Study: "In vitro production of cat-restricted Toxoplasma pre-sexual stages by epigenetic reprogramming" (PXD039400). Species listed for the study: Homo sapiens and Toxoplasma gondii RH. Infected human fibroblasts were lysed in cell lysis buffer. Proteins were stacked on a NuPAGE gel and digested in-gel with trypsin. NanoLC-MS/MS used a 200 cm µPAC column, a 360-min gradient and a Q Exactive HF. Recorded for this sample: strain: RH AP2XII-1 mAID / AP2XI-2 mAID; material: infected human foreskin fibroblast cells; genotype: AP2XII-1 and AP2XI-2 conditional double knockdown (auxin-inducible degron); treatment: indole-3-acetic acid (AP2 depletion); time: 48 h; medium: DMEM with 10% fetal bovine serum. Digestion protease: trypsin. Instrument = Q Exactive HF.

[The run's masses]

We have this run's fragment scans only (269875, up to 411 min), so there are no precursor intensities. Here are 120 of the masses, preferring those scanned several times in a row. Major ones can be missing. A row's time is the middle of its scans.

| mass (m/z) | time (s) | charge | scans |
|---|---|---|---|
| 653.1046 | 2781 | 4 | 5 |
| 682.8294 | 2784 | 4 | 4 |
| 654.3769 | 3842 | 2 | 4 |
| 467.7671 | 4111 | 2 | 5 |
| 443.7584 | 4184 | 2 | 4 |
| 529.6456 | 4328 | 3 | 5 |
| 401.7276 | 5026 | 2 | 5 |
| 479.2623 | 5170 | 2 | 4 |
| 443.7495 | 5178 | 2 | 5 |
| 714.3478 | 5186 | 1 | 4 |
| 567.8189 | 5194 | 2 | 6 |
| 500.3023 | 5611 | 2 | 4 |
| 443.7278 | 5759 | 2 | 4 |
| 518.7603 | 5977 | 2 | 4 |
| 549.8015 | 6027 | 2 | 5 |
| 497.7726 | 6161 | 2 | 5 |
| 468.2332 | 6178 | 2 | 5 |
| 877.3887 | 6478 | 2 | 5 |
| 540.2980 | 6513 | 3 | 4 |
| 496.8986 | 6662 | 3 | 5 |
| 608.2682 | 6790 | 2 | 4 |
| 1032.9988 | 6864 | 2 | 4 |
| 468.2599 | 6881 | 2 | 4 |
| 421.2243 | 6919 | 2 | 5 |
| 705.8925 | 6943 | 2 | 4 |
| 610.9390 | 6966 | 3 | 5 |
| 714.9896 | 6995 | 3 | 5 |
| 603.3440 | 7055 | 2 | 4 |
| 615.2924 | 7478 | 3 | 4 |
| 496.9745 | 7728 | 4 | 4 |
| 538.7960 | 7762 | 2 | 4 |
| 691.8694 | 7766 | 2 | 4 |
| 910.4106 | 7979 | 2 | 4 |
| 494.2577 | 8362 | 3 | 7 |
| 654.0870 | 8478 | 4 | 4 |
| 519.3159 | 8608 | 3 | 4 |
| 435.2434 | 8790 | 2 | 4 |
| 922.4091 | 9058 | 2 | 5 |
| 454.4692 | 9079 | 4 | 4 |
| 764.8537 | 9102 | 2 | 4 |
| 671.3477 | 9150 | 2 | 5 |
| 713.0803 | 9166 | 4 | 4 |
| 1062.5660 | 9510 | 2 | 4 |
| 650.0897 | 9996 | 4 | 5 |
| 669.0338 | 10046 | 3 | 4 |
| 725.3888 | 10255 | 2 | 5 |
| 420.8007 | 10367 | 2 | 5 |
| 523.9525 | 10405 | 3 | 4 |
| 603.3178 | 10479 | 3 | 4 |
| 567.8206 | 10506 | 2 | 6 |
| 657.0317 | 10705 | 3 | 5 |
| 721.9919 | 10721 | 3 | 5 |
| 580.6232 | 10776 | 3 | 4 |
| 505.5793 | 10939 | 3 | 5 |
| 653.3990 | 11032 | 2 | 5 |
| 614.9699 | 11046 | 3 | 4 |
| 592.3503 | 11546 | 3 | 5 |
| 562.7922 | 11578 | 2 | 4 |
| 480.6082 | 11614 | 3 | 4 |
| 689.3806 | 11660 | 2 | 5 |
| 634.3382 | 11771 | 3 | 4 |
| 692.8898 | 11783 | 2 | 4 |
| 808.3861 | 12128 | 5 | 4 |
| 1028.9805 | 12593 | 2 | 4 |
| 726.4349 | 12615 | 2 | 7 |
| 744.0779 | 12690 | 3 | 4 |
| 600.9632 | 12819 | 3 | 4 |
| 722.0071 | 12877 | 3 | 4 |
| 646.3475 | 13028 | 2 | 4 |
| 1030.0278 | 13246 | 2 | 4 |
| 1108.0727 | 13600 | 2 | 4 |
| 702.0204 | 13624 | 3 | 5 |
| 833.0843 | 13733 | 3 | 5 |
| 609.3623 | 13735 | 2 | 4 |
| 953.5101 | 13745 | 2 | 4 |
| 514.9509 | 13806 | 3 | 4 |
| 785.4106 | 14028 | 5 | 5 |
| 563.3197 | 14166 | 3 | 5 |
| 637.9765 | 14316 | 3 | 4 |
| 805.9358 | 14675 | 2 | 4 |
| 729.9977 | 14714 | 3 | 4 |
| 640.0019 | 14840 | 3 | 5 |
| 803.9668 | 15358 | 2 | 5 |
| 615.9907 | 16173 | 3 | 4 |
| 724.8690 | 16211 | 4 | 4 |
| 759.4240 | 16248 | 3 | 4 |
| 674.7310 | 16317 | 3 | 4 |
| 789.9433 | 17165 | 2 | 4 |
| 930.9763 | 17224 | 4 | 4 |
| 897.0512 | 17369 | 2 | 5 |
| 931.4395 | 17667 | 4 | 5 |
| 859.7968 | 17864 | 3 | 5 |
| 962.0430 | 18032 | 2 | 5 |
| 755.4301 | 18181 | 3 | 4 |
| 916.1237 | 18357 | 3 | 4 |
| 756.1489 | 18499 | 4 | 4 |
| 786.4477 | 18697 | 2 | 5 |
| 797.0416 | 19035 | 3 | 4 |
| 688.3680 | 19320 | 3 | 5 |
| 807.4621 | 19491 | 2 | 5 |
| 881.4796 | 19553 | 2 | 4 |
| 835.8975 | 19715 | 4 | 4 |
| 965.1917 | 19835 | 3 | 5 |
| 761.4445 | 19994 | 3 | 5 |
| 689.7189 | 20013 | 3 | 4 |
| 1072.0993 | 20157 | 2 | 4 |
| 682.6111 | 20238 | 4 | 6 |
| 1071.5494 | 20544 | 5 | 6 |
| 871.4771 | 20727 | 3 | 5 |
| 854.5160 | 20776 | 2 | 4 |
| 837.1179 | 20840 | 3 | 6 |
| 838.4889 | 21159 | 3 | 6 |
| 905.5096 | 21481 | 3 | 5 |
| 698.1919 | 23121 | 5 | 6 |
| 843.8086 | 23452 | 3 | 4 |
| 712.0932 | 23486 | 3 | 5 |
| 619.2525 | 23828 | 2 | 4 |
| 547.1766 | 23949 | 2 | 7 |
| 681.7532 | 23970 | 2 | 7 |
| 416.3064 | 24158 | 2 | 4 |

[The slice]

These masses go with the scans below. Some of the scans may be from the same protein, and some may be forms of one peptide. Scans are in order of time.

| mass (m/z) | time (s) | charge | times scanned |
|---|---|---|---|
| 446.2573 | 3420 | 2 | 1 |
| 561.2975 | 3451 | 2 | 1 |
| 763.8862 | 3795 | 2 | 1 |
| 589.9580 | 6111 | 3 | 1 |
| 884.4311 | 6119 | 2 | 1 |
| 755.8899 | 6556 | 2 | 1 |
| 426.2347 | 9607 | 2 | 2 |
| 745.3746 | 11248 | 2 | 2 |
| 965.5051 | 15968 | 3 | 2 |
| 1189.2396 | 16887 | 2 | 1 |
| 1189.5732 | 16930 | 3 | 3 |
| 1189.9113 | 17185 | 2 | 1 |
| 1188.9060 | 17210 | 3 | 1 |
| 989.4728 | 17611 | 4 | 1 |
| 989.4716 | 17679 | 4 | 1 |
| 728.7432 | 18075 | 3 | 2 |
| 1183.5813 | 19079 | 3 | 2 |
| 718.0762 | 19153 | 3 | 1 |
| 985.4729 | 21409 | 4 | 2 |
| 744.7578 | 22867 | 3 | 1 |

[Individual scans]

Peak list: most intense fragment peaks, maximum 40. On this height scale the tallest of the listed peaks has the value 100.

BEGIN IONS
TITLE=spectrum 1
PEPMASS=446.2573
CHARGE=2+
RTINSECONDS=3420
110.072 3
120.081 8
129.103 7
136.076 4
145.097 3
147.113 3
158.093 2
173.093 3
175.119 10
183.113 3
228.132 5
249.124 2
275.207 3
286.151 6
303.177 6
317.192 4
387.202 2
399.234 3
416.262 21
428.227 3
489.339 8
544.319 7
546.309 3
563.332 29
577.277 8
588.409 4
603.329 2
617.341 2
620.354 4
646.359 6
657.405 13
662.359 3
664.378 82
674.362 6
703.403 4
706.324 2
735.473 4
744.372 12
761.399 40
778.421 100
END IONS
Best hit: INTFIQR, 99%
Ion assignments: 175.119 y1; 303.177 y2; 416.262 y3; 563.332 y4; 664.378 y5; 778.421 y6; 228.132 b2; 158.093 y1-NH3; 286.151 y2-NH3; 399.234 y3-NH3; 546.309 y4-NH3; 761.399 y6-NH3; 249.124 int(TF); 120.081 Imm-F

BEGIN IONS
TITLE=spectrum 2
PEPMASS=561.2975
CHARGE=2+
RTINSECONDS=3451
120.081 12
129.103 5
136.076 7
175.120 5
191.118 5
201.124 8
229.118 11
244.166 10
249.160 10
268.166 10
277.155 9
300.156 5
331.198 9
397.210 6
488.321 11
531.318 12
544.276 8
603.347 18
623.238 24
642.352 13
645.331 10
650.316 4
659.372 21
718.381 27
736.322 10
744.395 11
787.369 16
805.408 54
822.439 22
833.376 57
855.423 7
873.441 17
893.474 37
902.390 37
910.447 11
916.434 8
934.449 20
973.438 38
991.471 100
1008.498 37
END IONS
Best hit: LDAYQSLSPK, 99%
Ion assignments: 244.166 y2; 331.198 y3; 531.318 y5; 659.372 y6; 822.439 y7; 893.474 y8; 1008.498 y9; 229.118 b2; 300.156 b3; 129.103 y1-H2O; 642.352 y6-NH3; 805.408 y7-NH3; 991.471 y9-NH3; 201.124 a2; 136.076 Imm-Y

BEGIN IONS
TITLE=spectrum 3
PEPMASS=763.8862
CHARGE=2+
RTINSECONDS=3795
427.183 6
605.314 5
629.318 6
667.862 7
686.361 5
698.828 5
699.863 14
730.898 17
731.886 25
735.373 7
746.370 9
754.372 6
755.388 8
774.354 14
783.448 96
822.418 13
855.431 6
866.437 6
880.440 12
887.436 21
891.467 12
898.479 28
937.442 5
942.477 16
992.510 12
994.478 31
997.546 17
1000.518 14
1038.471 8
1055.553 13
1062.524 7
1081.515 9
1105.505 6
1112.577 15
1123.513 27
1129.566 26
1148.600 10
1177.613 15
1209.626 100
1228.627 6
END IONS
Best hit: IGM(+15.99)PDVDPVAQAAAR, 90%
Ion assignments: 783.448 y8; 898.479 y9; 997.546 y10; 1112.577 y11; 1209.626 y12; 605.314 y12^2; 698.828 y14-NH3^2; 731.886 prec-CH4SO^2; 427.183 int(PDVD)

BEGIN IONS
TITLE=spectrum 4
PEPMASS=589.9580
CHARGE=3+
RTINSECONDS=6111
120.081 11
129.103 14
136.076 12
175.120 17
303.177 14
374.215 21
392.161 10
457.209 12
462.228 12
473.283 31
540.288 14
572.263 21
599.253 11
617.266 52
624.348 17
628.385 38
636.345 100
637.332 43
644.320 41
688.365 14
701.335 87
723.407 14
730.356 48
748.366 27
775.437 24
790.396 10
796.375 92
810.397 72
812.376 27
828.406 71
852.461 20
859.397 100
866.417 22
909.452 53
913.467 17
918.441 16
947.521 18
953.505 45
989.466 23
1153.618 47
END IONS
Best hit: HYGSTALELC(+57.02)YVAAGR, 99%
Ion assignments: 175.120 y1; 303.177 y3; 374.215 y4; 473.283 y5; 636.345 y6; 796.375 y7; 909.452 y8; 617.266 b6; 730.356 b7; 859.397 b8; 599.253 b6-H2O; 136.076 Imm-Y

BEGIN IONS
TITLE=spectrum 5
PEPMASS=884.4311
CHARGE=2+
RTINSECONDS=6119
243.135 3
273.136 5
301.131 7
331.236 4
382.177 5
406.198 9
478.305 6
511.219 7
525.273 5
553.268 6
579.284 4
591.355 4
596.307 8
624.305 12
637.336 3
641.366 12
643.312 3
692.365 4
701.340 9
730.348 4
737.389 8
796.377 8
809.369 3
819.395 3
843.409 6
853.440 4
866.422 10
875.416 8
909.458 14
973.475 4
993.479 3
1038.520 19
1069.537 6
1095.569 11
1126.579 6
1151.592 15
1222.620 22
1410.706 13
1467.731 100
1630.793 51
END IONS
Same neutral mass as scan 4, at another charge and at about the same time. Shared peaks include that scan's b7, y7 and y8.
Best hit: HYGSTALELC(+57.02)YVAAGR, 99%
Ion assignments: 796.377 y7; 909.458 y8; 1038.520 y9; 1151.592 y10; 1222.620 y11; 1410.706 y13; 1467.731 y14; 1630.793 y15; 301.131 b2; 730.348 b7; 273.136 a2; 875.416 prec-H2O^2; 243.135 int(LE)

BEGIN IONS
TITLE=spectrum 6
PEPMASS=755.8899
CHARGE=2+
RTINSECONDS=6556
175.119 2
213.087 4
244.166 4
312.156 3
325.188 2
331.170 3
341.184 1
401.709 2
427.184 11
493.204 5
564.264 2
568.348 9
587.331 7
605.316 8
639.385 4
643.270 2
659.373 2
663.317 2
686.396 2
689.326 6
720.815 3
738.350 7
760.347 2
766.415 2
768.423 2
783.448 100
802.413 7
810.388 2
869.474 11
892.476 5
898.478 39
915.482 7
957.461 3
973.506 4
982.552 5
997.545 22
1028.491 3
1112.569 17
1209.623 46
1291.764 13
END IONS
Against scan 3, this peptide measures about 15.99 Da lighter. Shared peaks include scan 3's y8, y9, y10, y11, y12 and y12^2.
Best hit: IGMPDVDPVAQAAAR, 99%
Ion assignments: 175.119 y1; 587.331 y6; 686.396 y7; 783.448 y8; 898.478 y9; 997.545 y10; 1112.569 y11; 1209.623 y12; 605.316 y12^2; 213.087 int(PD); 312.156 int(PDV); 427.184 int(PDVD)

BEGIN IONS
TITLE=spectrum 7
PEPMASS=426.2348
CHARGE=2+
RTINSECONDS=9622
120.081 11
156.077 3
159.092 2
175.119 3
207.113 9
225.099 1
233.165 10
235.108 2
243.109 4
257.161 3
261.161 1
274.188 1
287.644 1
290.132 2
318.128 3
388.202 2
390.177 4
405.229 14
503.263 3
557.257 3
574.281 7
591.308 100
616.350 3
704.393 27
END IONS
Best hit: none found

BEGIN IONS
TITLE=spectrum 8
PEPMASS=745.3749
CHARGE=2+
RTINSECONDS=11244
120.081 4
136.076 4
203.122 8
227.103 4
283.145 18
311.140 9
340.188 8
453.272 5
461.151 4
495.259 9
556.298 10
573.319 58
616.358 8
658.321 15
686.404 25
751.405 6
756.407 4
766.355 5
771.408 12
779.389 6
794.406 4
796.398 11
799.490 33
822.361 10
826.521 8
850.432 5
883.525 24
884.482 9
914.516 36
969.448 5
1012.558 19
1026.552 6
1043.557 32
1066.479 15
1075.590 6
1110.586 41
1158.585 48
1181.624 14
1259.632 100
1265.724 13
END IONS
Best hit: MVTDEDLLPGMLR, 99%
Ion assignments: 573.319 y5; 686.404 y6; 799.490 y7; 914.516 y8; 1043.557 y9; 1158.585 y10; 1259.632 y11; 556.298 y5-NH3; 203.122 a2; 461.151 int(TDED)

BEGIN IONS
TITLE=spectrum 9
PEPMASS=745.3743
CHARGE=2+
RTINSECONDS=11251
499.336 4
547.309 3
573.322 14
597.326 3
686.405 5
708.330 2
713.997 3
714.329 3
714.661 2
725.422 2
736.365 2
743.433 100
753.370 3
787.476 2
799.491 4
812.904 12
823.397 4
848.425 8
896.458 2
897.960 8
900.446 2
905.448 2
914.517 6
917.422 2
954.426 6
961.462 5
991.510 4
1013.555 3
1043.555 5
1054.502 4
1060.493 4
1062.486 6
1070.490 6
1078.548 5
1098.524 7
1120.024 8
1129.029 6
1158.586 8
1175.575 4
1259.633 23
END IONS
The same precursor as scan 8 and at about the same time. Recurring here: scan 8's y5, y6, y7, y8, y9, y10 and y11.
Best hit: MVTDEDLLPGMLR, 99%
Ion assignments: 573.322 y5; 686.405 y6; 799.491 y7; 914.517 y8; 1043.555 y9; 1158.586 y10; 1259.633 y11; 917.422 b8; 736.365 prec-H2O^2

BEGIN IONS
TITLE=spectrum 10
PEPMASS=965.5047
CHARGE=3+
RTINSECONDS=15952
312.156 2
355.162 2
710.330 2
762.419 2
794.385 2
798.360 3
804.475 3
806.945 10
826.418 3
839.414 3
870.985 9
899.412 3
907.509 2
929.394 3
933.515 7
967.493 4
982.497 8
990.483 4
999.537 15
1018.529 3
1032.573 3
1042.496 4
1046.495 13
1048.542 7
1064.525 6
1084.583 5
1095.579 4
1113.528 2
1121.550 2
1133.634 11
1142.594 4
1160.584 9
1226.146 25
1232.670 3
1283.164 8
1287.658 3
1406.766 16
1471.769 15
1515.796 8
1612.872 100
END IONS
Best hit: (+42.01)-STVNPADAVGEAKPGPEVTVEFVQAIAR, 90%
Ion assignments: 804.475 y7; 933.515 y8; 1032.573 y9; 1133.634 y10; 1515.796 y14; 1612.872 y15; 806.945 y15^2; 870.985 y16^2; 999.537 y19^2; 1084.583 y21^2; 1226.146 y24^2; 1283.164 y25^2; 798.360 b8; 312.156 b3-H2O; 710.330 b15-NH3^2; 1160.584 b23-NH3^2; 355.162 int(PADA)

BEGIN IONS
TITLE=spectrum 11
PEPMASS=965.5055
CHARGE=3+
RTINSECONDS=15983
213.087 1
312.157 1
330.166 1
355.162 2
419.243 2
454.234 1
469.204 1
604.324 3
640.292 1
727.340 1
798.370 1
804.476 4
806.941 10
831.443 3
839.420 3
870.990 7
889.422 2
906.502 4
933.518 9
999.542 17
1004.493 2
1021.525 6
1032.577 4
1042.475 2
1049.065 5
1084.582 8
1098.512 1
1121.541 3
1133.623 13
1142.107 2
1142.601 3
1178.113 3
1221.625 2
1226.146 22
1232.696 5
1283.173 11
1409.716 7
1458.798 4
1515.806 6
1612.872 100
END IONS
The same precursor as scan 10. Recurring here: scan 10's y14, y15, y15^2, y16^2, y19^2, y21^2, y24^2 and y25^2.
Best hit: (+42.01)-STVNPADAVGEAKPGPEVTVEFVQAIAR, 99%
Ion assignments: 804.476 y7; 933.518 y8; 1032.577 y9; 1133.623 y10; 1232.696 y11; 1458.798 y13; 1515.806 y14; 1612.872 y15; 806.941 y15^2; 870.990 y16^2; 906.502 y17^2; 999.542 y19^2; 1049.065 y20^2; 1084.582 y21^2; 1142.107 y22^2; 1226.146 y24^2; 1283.173 y25^2; 330.166 b3; 798.370 b8; 213.087 b2-H2O; 312.157 b3-H2O; 355.162 int(PADA); 454.234 int(PADAV); 1142.601 y22^2 isotope

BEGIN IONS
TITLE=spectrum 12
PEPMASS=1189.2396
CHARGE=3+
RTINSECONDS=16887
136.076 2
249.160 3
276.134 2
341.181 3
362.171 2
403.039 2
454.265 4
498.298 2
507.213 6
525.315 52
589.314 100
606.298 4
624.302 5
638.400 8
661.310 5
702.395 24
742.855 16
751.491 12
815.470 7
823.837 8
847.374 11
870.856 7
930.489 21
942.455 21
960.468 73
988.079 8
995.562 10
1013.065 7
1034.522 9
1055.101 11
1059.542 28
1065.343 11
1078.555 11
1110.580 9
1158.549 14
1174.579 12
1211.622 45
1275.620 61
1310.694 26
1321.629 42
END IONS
Best hit: YLDDPDKIPTYYVFQSNMVTDEDLLPGM(+15.99)LR picked at isotope +1, 70%; else YLDDPDKIPTYYVFQSNMVTDEDLLP(+15.99)GMLR picked at isotope +1, 15%; else YLDDPDKIPTYYVFQSN(+0.98)MVTDEDLLPGM(+15.99)LR, 5%
Ion assignments for the leading candidate: 589.314 y5; 702.395 y6; 815.470 y7; 1059.542 y9; 1174.579 y10; 1275.620 y11; 507.213 b4; 847.374 b7; 960.468 b8; 1158.549 b10; 1321.629 b11; 661.310 b11^2; 742.855 b12^2; 525.315 y5-CH4SO; 638.400 y6-CH4SO; 1110.580 y10-CH4SO; 1211.622 y11-CH4SO; 1310.694 y12-CH4SO; 942.455 b8-H2O; 249.160 a2; 276.134 int(FQ); 341.181 int(PDK); 362.171 int(PTY); 454.265 int(PDKI); 624.302 int(PTYYV); 136.076 Imm-Y

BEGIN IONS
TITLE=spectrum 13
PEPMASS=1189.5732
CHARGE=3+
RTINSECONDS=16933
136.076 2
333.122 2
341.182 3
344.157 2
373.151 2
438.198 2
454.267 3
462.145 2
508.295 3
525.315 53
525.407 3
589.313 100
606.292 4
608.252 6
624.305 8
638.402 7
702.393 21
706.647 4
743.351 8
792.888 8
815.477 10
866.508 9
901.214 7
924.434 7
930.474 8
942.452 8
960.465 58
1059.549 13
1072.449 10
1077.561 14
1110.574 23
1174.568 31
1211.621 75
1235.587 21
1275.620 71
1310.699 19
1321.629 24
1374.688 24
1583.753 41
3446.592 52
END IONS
Best hit: YLDDPDKIPTYYVFQSNMVTDEDLLPGM(+15.99)LR picked at isotope +2, 70%; else YLDDPDKIPTYYVFQSNMVTDEDLLP(+15.99)GMLR picked at isotope +2, 15%; else YLDDPDKIPTYYVFQSN(+0.98)MVTDEDLLPGM(+15.99)LR picked at isotope +1, 5%
Ion assignments for the leading candidate: 589.313 y5; 702.393 y6; 815.477 y7; 1059.549 y9; 1174.568 y10; 1275.620 y11; 1374.688 y12; 960.465 b8; 1321.629 b11; 1583.753 b13; 525.315 y5-CH4SO; 866.508 y8-CH4SO; 1110.574 y10-CH4SO; 1211.621 y11-CH4SO; 1310.699 y12-CH4SO; 942.452 b8-H2O; 333.122 int(SNM); 341.182 int(PDK); 454.267 int(PDKI); 136.076 Imm-Y

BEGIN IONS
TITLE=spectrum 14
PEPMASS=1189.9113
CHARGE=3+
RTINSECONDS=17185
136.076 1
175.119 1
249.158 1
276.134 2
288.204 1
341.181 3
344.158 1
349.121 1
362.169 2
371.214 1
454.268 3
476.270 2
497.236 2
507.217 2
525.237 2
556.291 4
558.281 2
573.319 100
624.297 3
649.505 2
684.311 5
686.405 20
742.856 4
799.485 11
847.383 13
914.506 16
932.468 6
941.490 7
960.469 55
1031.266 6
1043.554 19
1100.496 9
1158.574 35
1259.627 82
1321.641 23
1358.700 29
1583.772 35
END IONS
Best hit: YLDDPDKIPTYYVFQSNM(+15.99)VTDEDLLPGMLR picked at isotope +3, 95%
Ion assignments: 175.119 y1; 288.204 y2; 476.270 y4; 573.319 y5; 686.405 y6; 799.485 y7; 914.506 y8; 1043.554 y9; 1259.627 y11; 1358.700 y12; 507.217 b4; 847.383 b7; 960.469 b8; 1158.574 b10; 1321.641 b11; 742.856 b12^2; 1583.772 b13; 556.291 y5-NH3; 249.158 a2; 932.468 a8; 276.134 int(FQ); 341.181 int(PDK); 344.158 int(PTY-H2O); 349.121 int(SNM(+15.99)); 362.169 int(PTY); 454.268 int(PDKI); 525.237 int(PTYY); 136.076 Imm-Y

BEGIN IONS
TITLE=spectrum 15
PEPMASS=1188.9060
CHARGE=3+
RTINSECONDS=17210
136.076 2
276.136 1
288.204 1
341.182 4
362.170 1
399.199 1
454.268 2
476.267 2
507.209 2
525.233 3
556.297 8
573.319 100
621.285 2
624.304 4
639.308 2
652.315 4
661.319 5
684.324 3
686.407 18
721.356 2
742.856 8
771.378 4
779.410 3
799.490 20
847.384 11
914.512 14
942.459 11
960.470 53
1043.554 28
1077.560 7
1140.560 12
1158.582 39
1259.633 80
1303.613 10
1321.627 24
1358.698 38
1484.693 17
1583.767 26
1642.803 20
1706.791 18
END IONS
Compared with scan 8, the neutral mass is about 2074.96 Da heavier. Recurring here: that scan's y5, y6, y7, y8, y9 and y11.
Best hit: YLDDPDKIPTYYVFQSNM(+15.99)VTDEDLLPGMLR, 99%
Ion assignments: 288.204 y2; 476.267 y4; 573.319 y5; 686.407 y6; 799.490 y7; 914.512 y8; 1043.554 y9; 1259.633 y11; 1358.698 y12; 1706.791 y15; 507.209 b4; 847.384 b7; 960.470 b8; 1158.582 b10; 1321.627 b11; 661.319 b11^2; 1484.693 b12; 742.856 b12^2; 1583.767 b13; 556.297 y5-NH3; 942.459 b8-H2O; 1140.560 b10-H2O; 1303.613 b11-H2O; 652.315 b11-H2O^2; 276.136 int(FQ); 341.182 int(PDK); 362.170 int(PTY); 454.268 int(PDKI); 525.233 int(PTYY); 624.304 int(PTYYV); 771.378 int(PTYYVF); 136.076 Imm-Y

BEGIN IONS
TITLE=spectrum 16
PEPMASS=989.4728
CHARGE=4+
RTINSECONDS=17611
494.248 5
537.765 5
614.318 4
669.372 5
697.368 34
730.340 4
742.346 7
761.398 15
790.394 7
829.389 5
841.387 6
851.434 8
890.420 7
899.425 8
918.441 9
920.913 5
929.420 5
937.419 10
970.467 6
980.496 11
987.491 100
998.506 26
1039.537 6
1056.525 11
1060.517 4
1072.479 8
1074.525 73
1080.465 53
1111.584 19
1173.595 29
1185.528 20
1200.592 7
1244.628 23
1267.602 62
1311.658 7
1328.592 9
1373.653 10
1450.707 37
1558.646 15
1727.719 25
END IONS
Best hit: EGVFYGQC(+57.02)SELC(+57.02)GALHGFM(+15.99)PIVIEAVSPETYAAHAK, 90%
Ion assignments: 761.398 y7; 987.491 y9; 494.248 y9^2; 1074.525 y10; 537.765 y10^2; 1173.595 y11; 1244.628 y12; 1373.653 y13; 697.368 y19^3; 1558.646 b14; 1080.465 b19^2; 1185.528 b21^2; 970.467 y9-NH3; 1056.525 y10-H2O

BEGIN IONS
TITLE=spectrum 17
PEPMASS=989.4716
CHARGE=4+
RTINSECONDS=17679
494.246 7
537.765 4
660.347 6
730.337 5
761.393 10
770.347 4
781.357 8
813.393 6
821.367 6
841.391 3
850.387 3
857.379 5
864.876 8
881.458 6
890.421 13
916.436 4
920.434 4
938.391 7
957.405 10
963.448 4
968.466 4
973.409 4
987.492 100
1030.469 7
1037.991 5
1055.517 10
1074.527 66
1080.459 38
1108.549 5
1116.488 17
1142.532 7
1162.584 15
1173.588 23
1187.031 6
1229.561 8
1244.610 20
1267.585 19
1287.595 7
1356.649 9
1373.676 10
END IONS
The same precursor as scan 16. The peaks in common include scan 16's y7, y9, y9^2, y10, y10^2, y11, y12 and y13.
Best hit: EGVFYGQC(+57.02)SELC(+57.02)GALHGFM(+15.99)PIVIEAVSPETYAAHAK, 90%
Ion assignments: 660.347 y6; 761.393 y7; 890.421 y8; 987.492 y9; 494.246 y9^2; 1074.527 y10; 537.765 y10^2; 1173.588 y11; 1244.610 y12; 1373.676 y13; 781.357 b7; 1080.459 b19^2; 1356.649 y13-NH3

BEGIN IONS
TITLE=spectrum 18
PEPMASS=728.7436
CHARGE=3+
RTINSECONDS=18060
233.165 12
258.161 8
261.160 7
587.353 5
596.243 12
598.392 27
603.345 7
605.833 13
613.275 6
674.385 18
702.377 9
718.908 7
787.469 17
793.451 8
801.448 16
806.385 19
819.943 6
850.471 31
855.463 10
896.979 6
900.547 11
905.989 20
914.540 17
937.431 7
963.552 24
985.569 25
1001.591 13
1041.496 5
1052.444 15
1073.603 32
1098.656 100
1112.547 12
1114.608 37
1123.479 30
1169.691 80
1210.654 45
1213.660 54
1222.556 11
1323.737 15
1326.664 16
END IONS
Best hit: FLITATDVIHSW(+31.99)AVPALGIK, 35%
Ion assignments: 598.392 y6; 1073.603 y10; 1210.654 y11; 605.833 y11^2; 1323.737 y12; 819.943 y15^2; 855.463 y16^2; 905.989 y17^2; 261.160 b2; 896.979 y17-H2O^2; 233.165 a2

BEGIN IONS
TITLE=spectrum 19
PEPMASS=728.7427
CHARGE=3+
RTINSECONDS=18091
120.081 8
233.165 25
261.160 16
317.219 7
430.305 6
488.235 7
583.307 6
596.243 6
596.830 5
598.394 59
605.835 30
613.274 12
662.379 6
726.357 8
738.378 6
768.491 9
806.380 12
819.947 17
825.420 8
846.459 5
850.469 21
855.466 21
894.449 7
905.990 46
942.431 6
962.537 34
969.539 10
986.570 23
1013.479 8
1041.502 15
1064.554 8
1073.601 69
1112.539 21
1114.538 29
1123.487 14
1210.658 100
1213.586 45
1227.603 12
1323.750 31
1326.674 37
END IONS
Best hit: FLITATDVIHSW(+31.99)AVPALGIK, 90%
Ion assignments: 317.219 y3; 430.305 y4; 598.394 y6; 986.570 y9; 1073.601 y10; 1210.658 y11; 605.835 y11^2; 1323.750 y12; 662.379 y12^2; 819.947 y15^2; 855.466 y16^2; 905.990 y17^2; 962.537 y18^2; 261.160 b2; 969.539 y9-NH3; 596.830 y11-H2O^2; 846.459 y16-H2O^2; 233.165 a2; 120.081 Imm-F

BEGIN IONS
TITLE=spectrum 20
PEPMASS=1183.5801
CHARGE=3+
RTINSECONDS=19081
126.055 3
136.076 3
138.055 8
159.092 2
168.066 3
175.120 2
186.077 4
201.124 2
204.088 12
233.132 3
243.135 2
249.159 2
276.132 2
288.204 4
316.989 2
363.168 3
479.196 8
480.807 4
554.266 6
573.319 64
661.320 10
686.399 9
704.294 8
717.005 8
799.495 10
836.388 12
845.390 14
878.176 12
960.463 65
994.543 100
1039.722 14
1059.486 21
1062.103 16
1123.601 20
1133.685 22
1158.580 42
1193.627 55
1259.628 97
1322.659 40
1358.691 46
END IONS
Against scan 15, the neutral mass is about 15.98 Da lighter. Recurring here: scan 15's b10, b11^2, y2, y5, y6, y7, y11 and y12.
Best hit: YLDDPDKIPTYYVFQSNMVTDEDLLPGMLR, 90%
Ion assignments: 175.120 y1; 288.204 y2; 573.319 y5; 686.399 y6; 799.495 y7; 1259.628 y11; 1358.691 y12; 960.463 b8; 1158.580 b10; 661.320 b11^2; 249.159 a2; 201.124 int(VT); 276.132 int(FQ); 363.168 int(FQS); 136.076 Imm-Y

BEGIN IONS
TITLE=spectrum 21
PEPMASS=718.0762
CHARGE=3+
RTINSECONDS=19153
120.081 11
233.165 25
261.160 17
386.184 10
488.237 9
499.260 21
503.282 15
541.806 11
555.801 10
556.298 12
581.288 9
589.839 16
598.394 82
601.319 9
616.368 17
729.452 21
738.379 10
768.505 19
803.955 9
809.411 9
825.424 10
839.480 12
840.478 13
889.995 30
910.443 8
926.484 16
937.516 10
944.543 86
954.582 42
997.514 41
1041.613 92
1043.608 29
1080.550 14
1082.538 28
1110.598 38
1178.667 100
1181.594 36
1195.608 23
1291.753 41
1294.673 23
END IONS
Relative to scan 19, the neutral mass is about 32.00 Da lighter. Shared peaks include that scan's b2 and y6. Shifted by that mass, divided by the ion's charge: scan 19's y9 to 954.582, y10 to 1041.613, y11 to 1178.667, y11^2 to 589.839, y12 to 1291.753.
Best hit: FLITATDVIHSWAVPALGIK, 99%
Ion assignments: 598.394 y6; 768.505 y8; 954.582 y9; 1041.613 y10; 1178.667 y11; 589.839 y11^2; 1291.753 y12; 803.955 y15^2; 839.480 y16^2; 889.995 y17^2; 261.160 b2; 233.165 a2; 120.081 Imm-F
Probably mixed in: THFKPSLDALVSQLLDIQK, 3+, precursor 718.41. Ions: 386.184 b3; 503.282 y4; 616.368 y5; 729.452 y6; 944.543 y8; 997.514 b9; 1043.608 y9; 1110.598 b10

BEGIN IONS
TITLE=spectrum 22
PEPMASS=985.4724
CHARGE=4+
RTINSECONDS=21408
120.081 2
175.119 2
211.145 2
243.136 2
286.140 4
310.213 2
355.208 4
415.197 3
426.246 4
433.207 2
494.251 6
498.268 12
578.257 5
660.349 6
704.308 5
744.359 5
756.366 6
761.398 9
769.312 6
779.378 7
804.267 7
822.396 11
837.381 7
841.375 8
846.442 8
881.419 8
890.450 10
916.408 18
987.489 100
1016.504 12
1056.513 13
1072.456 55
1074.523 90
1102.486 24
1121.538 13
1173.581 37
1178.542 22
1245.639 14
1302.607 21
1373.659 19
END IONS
Relative to scan 17, the neutral mass is about 16.00 Da lighter. The peaks in common include that scan's y6, y7, y9, y9^2, y10, y11 and y13. Shifted by that mass, divided by the ion's charge: scan 17's b19^2 to 1072.456.
Best hit: EGVFYGQC(+57.02)SELC(+57.02)GALHGFMPIVIEAVSPETYAAHAK, 90%
Ion assignments: 355.208 y3; 426.246 y4; 660.349 y6; 761.398 y7; 890.450 y8; 987.489 y9; 494.251 y9^2; 1074.523 y10; 1173.581 y11; 1373.659 y13; 286.140 b3; 433.207 b4; 1072.456 b19^2; 744.359 y7-NH3; 1056.513 y10-H2O; 415.197 b4-H2O; 578.257 b5-H2O; 211.145 int(PI); 243.136 int(EL); 310.213 int(PIV); 120.081 Imm-F

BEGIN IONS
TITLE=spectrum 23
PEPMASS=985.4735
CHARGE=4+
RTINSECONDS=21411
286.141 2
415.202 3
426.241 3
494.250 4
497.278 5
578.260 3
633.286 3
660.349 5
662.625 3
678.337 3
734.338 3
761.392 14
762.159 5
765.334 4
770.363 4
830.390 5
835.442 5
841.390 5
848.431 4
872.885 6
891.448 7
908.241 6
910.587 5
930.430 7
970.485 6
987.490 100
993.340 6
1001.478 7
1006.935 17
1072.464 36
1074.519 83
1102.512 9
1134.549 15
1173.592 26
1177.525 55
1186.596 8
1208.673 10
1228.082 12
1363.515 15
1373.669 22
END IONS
The same precursor as scan 22 and at about the same time. Recurring here: scan 22's y4, y6, y7, y9, y9^2, y10, y11 and y13.
Best hit: EGVFYGQC(+57.02)SELC(+57.02)GALHGFMPIVIEAVSPETYAAHAK, 90%
Ion assignments: 426.241 y4; 497.278 y5; 660.349 y6; 761.392 y7; 987.490 y9; 494.250 y9^2; 1074.519 y10; 1173.592 y11; 1373.669 y13; 286.141 b3; 1006.935 b18^2; 1072.464 b19^2; 1177.525 b21^2; 678.337 y13-H2O^2; 415.202 b4-H2O; 578.260 b5-H2O; 633.286 int(PETYAA)

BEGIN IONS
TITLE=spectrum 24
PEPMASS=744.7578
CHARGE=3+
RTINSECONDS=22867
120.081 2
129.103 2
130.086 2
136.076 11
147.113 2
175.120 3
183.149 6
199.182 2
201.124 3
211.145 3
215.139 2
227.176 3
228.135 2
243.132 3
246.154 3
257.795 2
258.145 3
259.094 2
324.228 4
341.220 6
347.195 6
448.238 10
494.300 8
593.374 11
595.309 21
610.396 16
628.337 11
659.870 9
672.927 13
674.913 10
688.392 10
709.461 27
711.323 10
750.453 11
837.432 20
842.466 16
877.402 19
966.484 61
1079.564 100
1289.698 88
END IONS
Best hit: QVLIGVVYAPILEELFTAEK, 99%
Ion assignments: 147.113 y1; 347.195 y3; 448.238 y4; 595.309 y5; 837.432 y7; 966.484 y8; 1079.564 y9; 1289.698 y11; 228.135 b2; 341.220 b3; 610.396 b6; 709.461 b7; 129.103 y1-H2O; 130.086 y1-NH3; 258.145 y2-H2O; 494.300 b5-NH3; 593.374 b6-NH3; 183.149 int(PI-CO); 199.182 int(LI-CO); 211.145 int(PI); 215.139 int(LE-CO); 227.176 int(LI); 243.132 int(LE); 259.094 int(EE); 324.228 int(PIL); 120.081 Imm-F; 136.076 Imm-Y

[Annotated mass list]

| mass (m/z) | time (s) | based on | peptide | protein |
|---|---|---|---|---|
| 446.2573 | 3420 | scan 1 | INTFIQR | Cytochrome c oxidase polypeptide II (A0A0F7V9B5) |
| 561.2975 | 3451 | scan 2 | LDAYQSLSPK | Inositol-1-monophosphatase (B9QHI0) |
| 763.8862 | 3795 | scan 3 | IGM(+15.99)PDVDPVAQAAAR | Inositol-1-monophosphatase (B9QHI0) |
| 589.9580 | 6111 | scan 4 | HYGSTALELC(+57.02)YVAAGR | Inositol-1-monophosphatase (B9QHI0) |
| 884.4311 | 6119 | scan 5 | HYGSTALELC(+57.02)YVAAGR | Inositol-1-monophosphatase (B9QHI0) |
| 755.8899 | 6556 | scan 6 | IGMPDVDPVAQAAAR | Inositol-1-monophosphatase (B9QHI0) |
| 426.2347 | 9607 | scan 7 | unassigned | - |
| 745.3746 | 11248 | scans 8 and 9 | MVTDEDLLPGMLR | Cytochrome c oxidase polypeptide II (A0A0F7V9B5) |
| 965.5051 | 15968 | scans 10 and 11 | (+42.01)-STVNPADAVGEAKPGPEVTVEFVQAIAR | Inositol-1-monophosphatase (B9QHI0) |
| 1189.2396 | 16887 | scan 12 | YLDDPDKIPTYYVFQSNMVTDEDLLPGM(+15.99)LR picked at isotope +1 (modification uncertain) | Cytochrome c oxidase polypeptide II (A0A0F7V9B5) |
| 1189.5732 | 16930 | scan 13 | YLDDPDKIPTYYVFQSNMVTDEDLLPGM(+15.99)LR picked at isotope +2 (modification uncertain) | Cytochrome c oxidase polypeptide II (A0A0F7V9B5) |
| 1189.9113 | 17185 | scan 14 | YLDDPDKIPTYYVFQSNM(+15.99)VTDEDLLPGMLR picked at isotope +3 | Cytochrome c oxidase polypeptide II (A0A0F7V9B5) |
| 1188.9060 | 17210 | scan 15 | YLDDPDKIPTYYVFQSNM(+15.99)VTDEDLLPGMLR | Cytochrome c oxidase polypeptide II (A0A0F7V9B5) |
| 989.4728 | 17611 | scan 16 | EGVFYGQC(+57.02)SELC(+57.02)GALHGFM(+15.99)PIVIEAVSPETYAAHAK | Cytochrome c oxidase polypeptide II (A0A0F7V9B5) |
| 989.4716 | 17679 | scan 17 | EGVFYGQC(+57.02)SELC(+57.02)GALHGFM(+15.99)PIVIEAVSPETYAAHAK | Cytochrome c oxidase polypeptide II (A0A0F7V9B5) |
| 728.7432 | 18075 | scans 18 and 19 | FLITATDVIHSW(+31.99)AVPALGIK | Cytochrome c oxidase polypeptide II (A0A0F7V9B5) |
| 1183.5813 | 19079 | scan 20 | YLDDPDKIPTYYVFQSNMVTDEDLLPGMLR | Cytochrome c oxidase polypeptide II (A0A0F7V9B5) |
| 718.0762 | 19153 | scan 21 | FLITATDVIHSWAVPALGIK | Cytochrome c oxidase polypeptide II (A0A0F7V9B5) |
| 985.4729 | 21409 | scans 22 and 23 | EGVFYGQC(+57.02)SELC(+57.02)GALHGFMPIVIEAVSPETYAAHAK | Cytochrome c oxidase polypeptide II (A0A0F7V9B5) |
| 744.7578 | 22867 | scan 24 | QVLIGVVYAPILEELFTAEK | Inositol-1-monophosphatase (B9QHI0) |

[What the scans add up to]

- Scans 1, 8, 9, 12, 13, 14, 15, 16, 17, 19, 20, 21, 22 and 23: 5 peptides of Cytochrome c oxidase polypeptide II (BN1205_094550, A0A0F7V9B5, Toxoplasma gondii). These scans cover residues 67-96, 114-133 and 144-186 of its 191 residues. Scan 18 may belong here too.
- Scans 2, 3, 4, 5, 6, 10, 11 and 24: 5 peptides of Inositol-1-monophosphatase (BN1205_053490, B9QHI0, Toxoplasma gondii). These scans cover residues 2-29, 127-146, 182-196 and 218-243 of its 297 residues.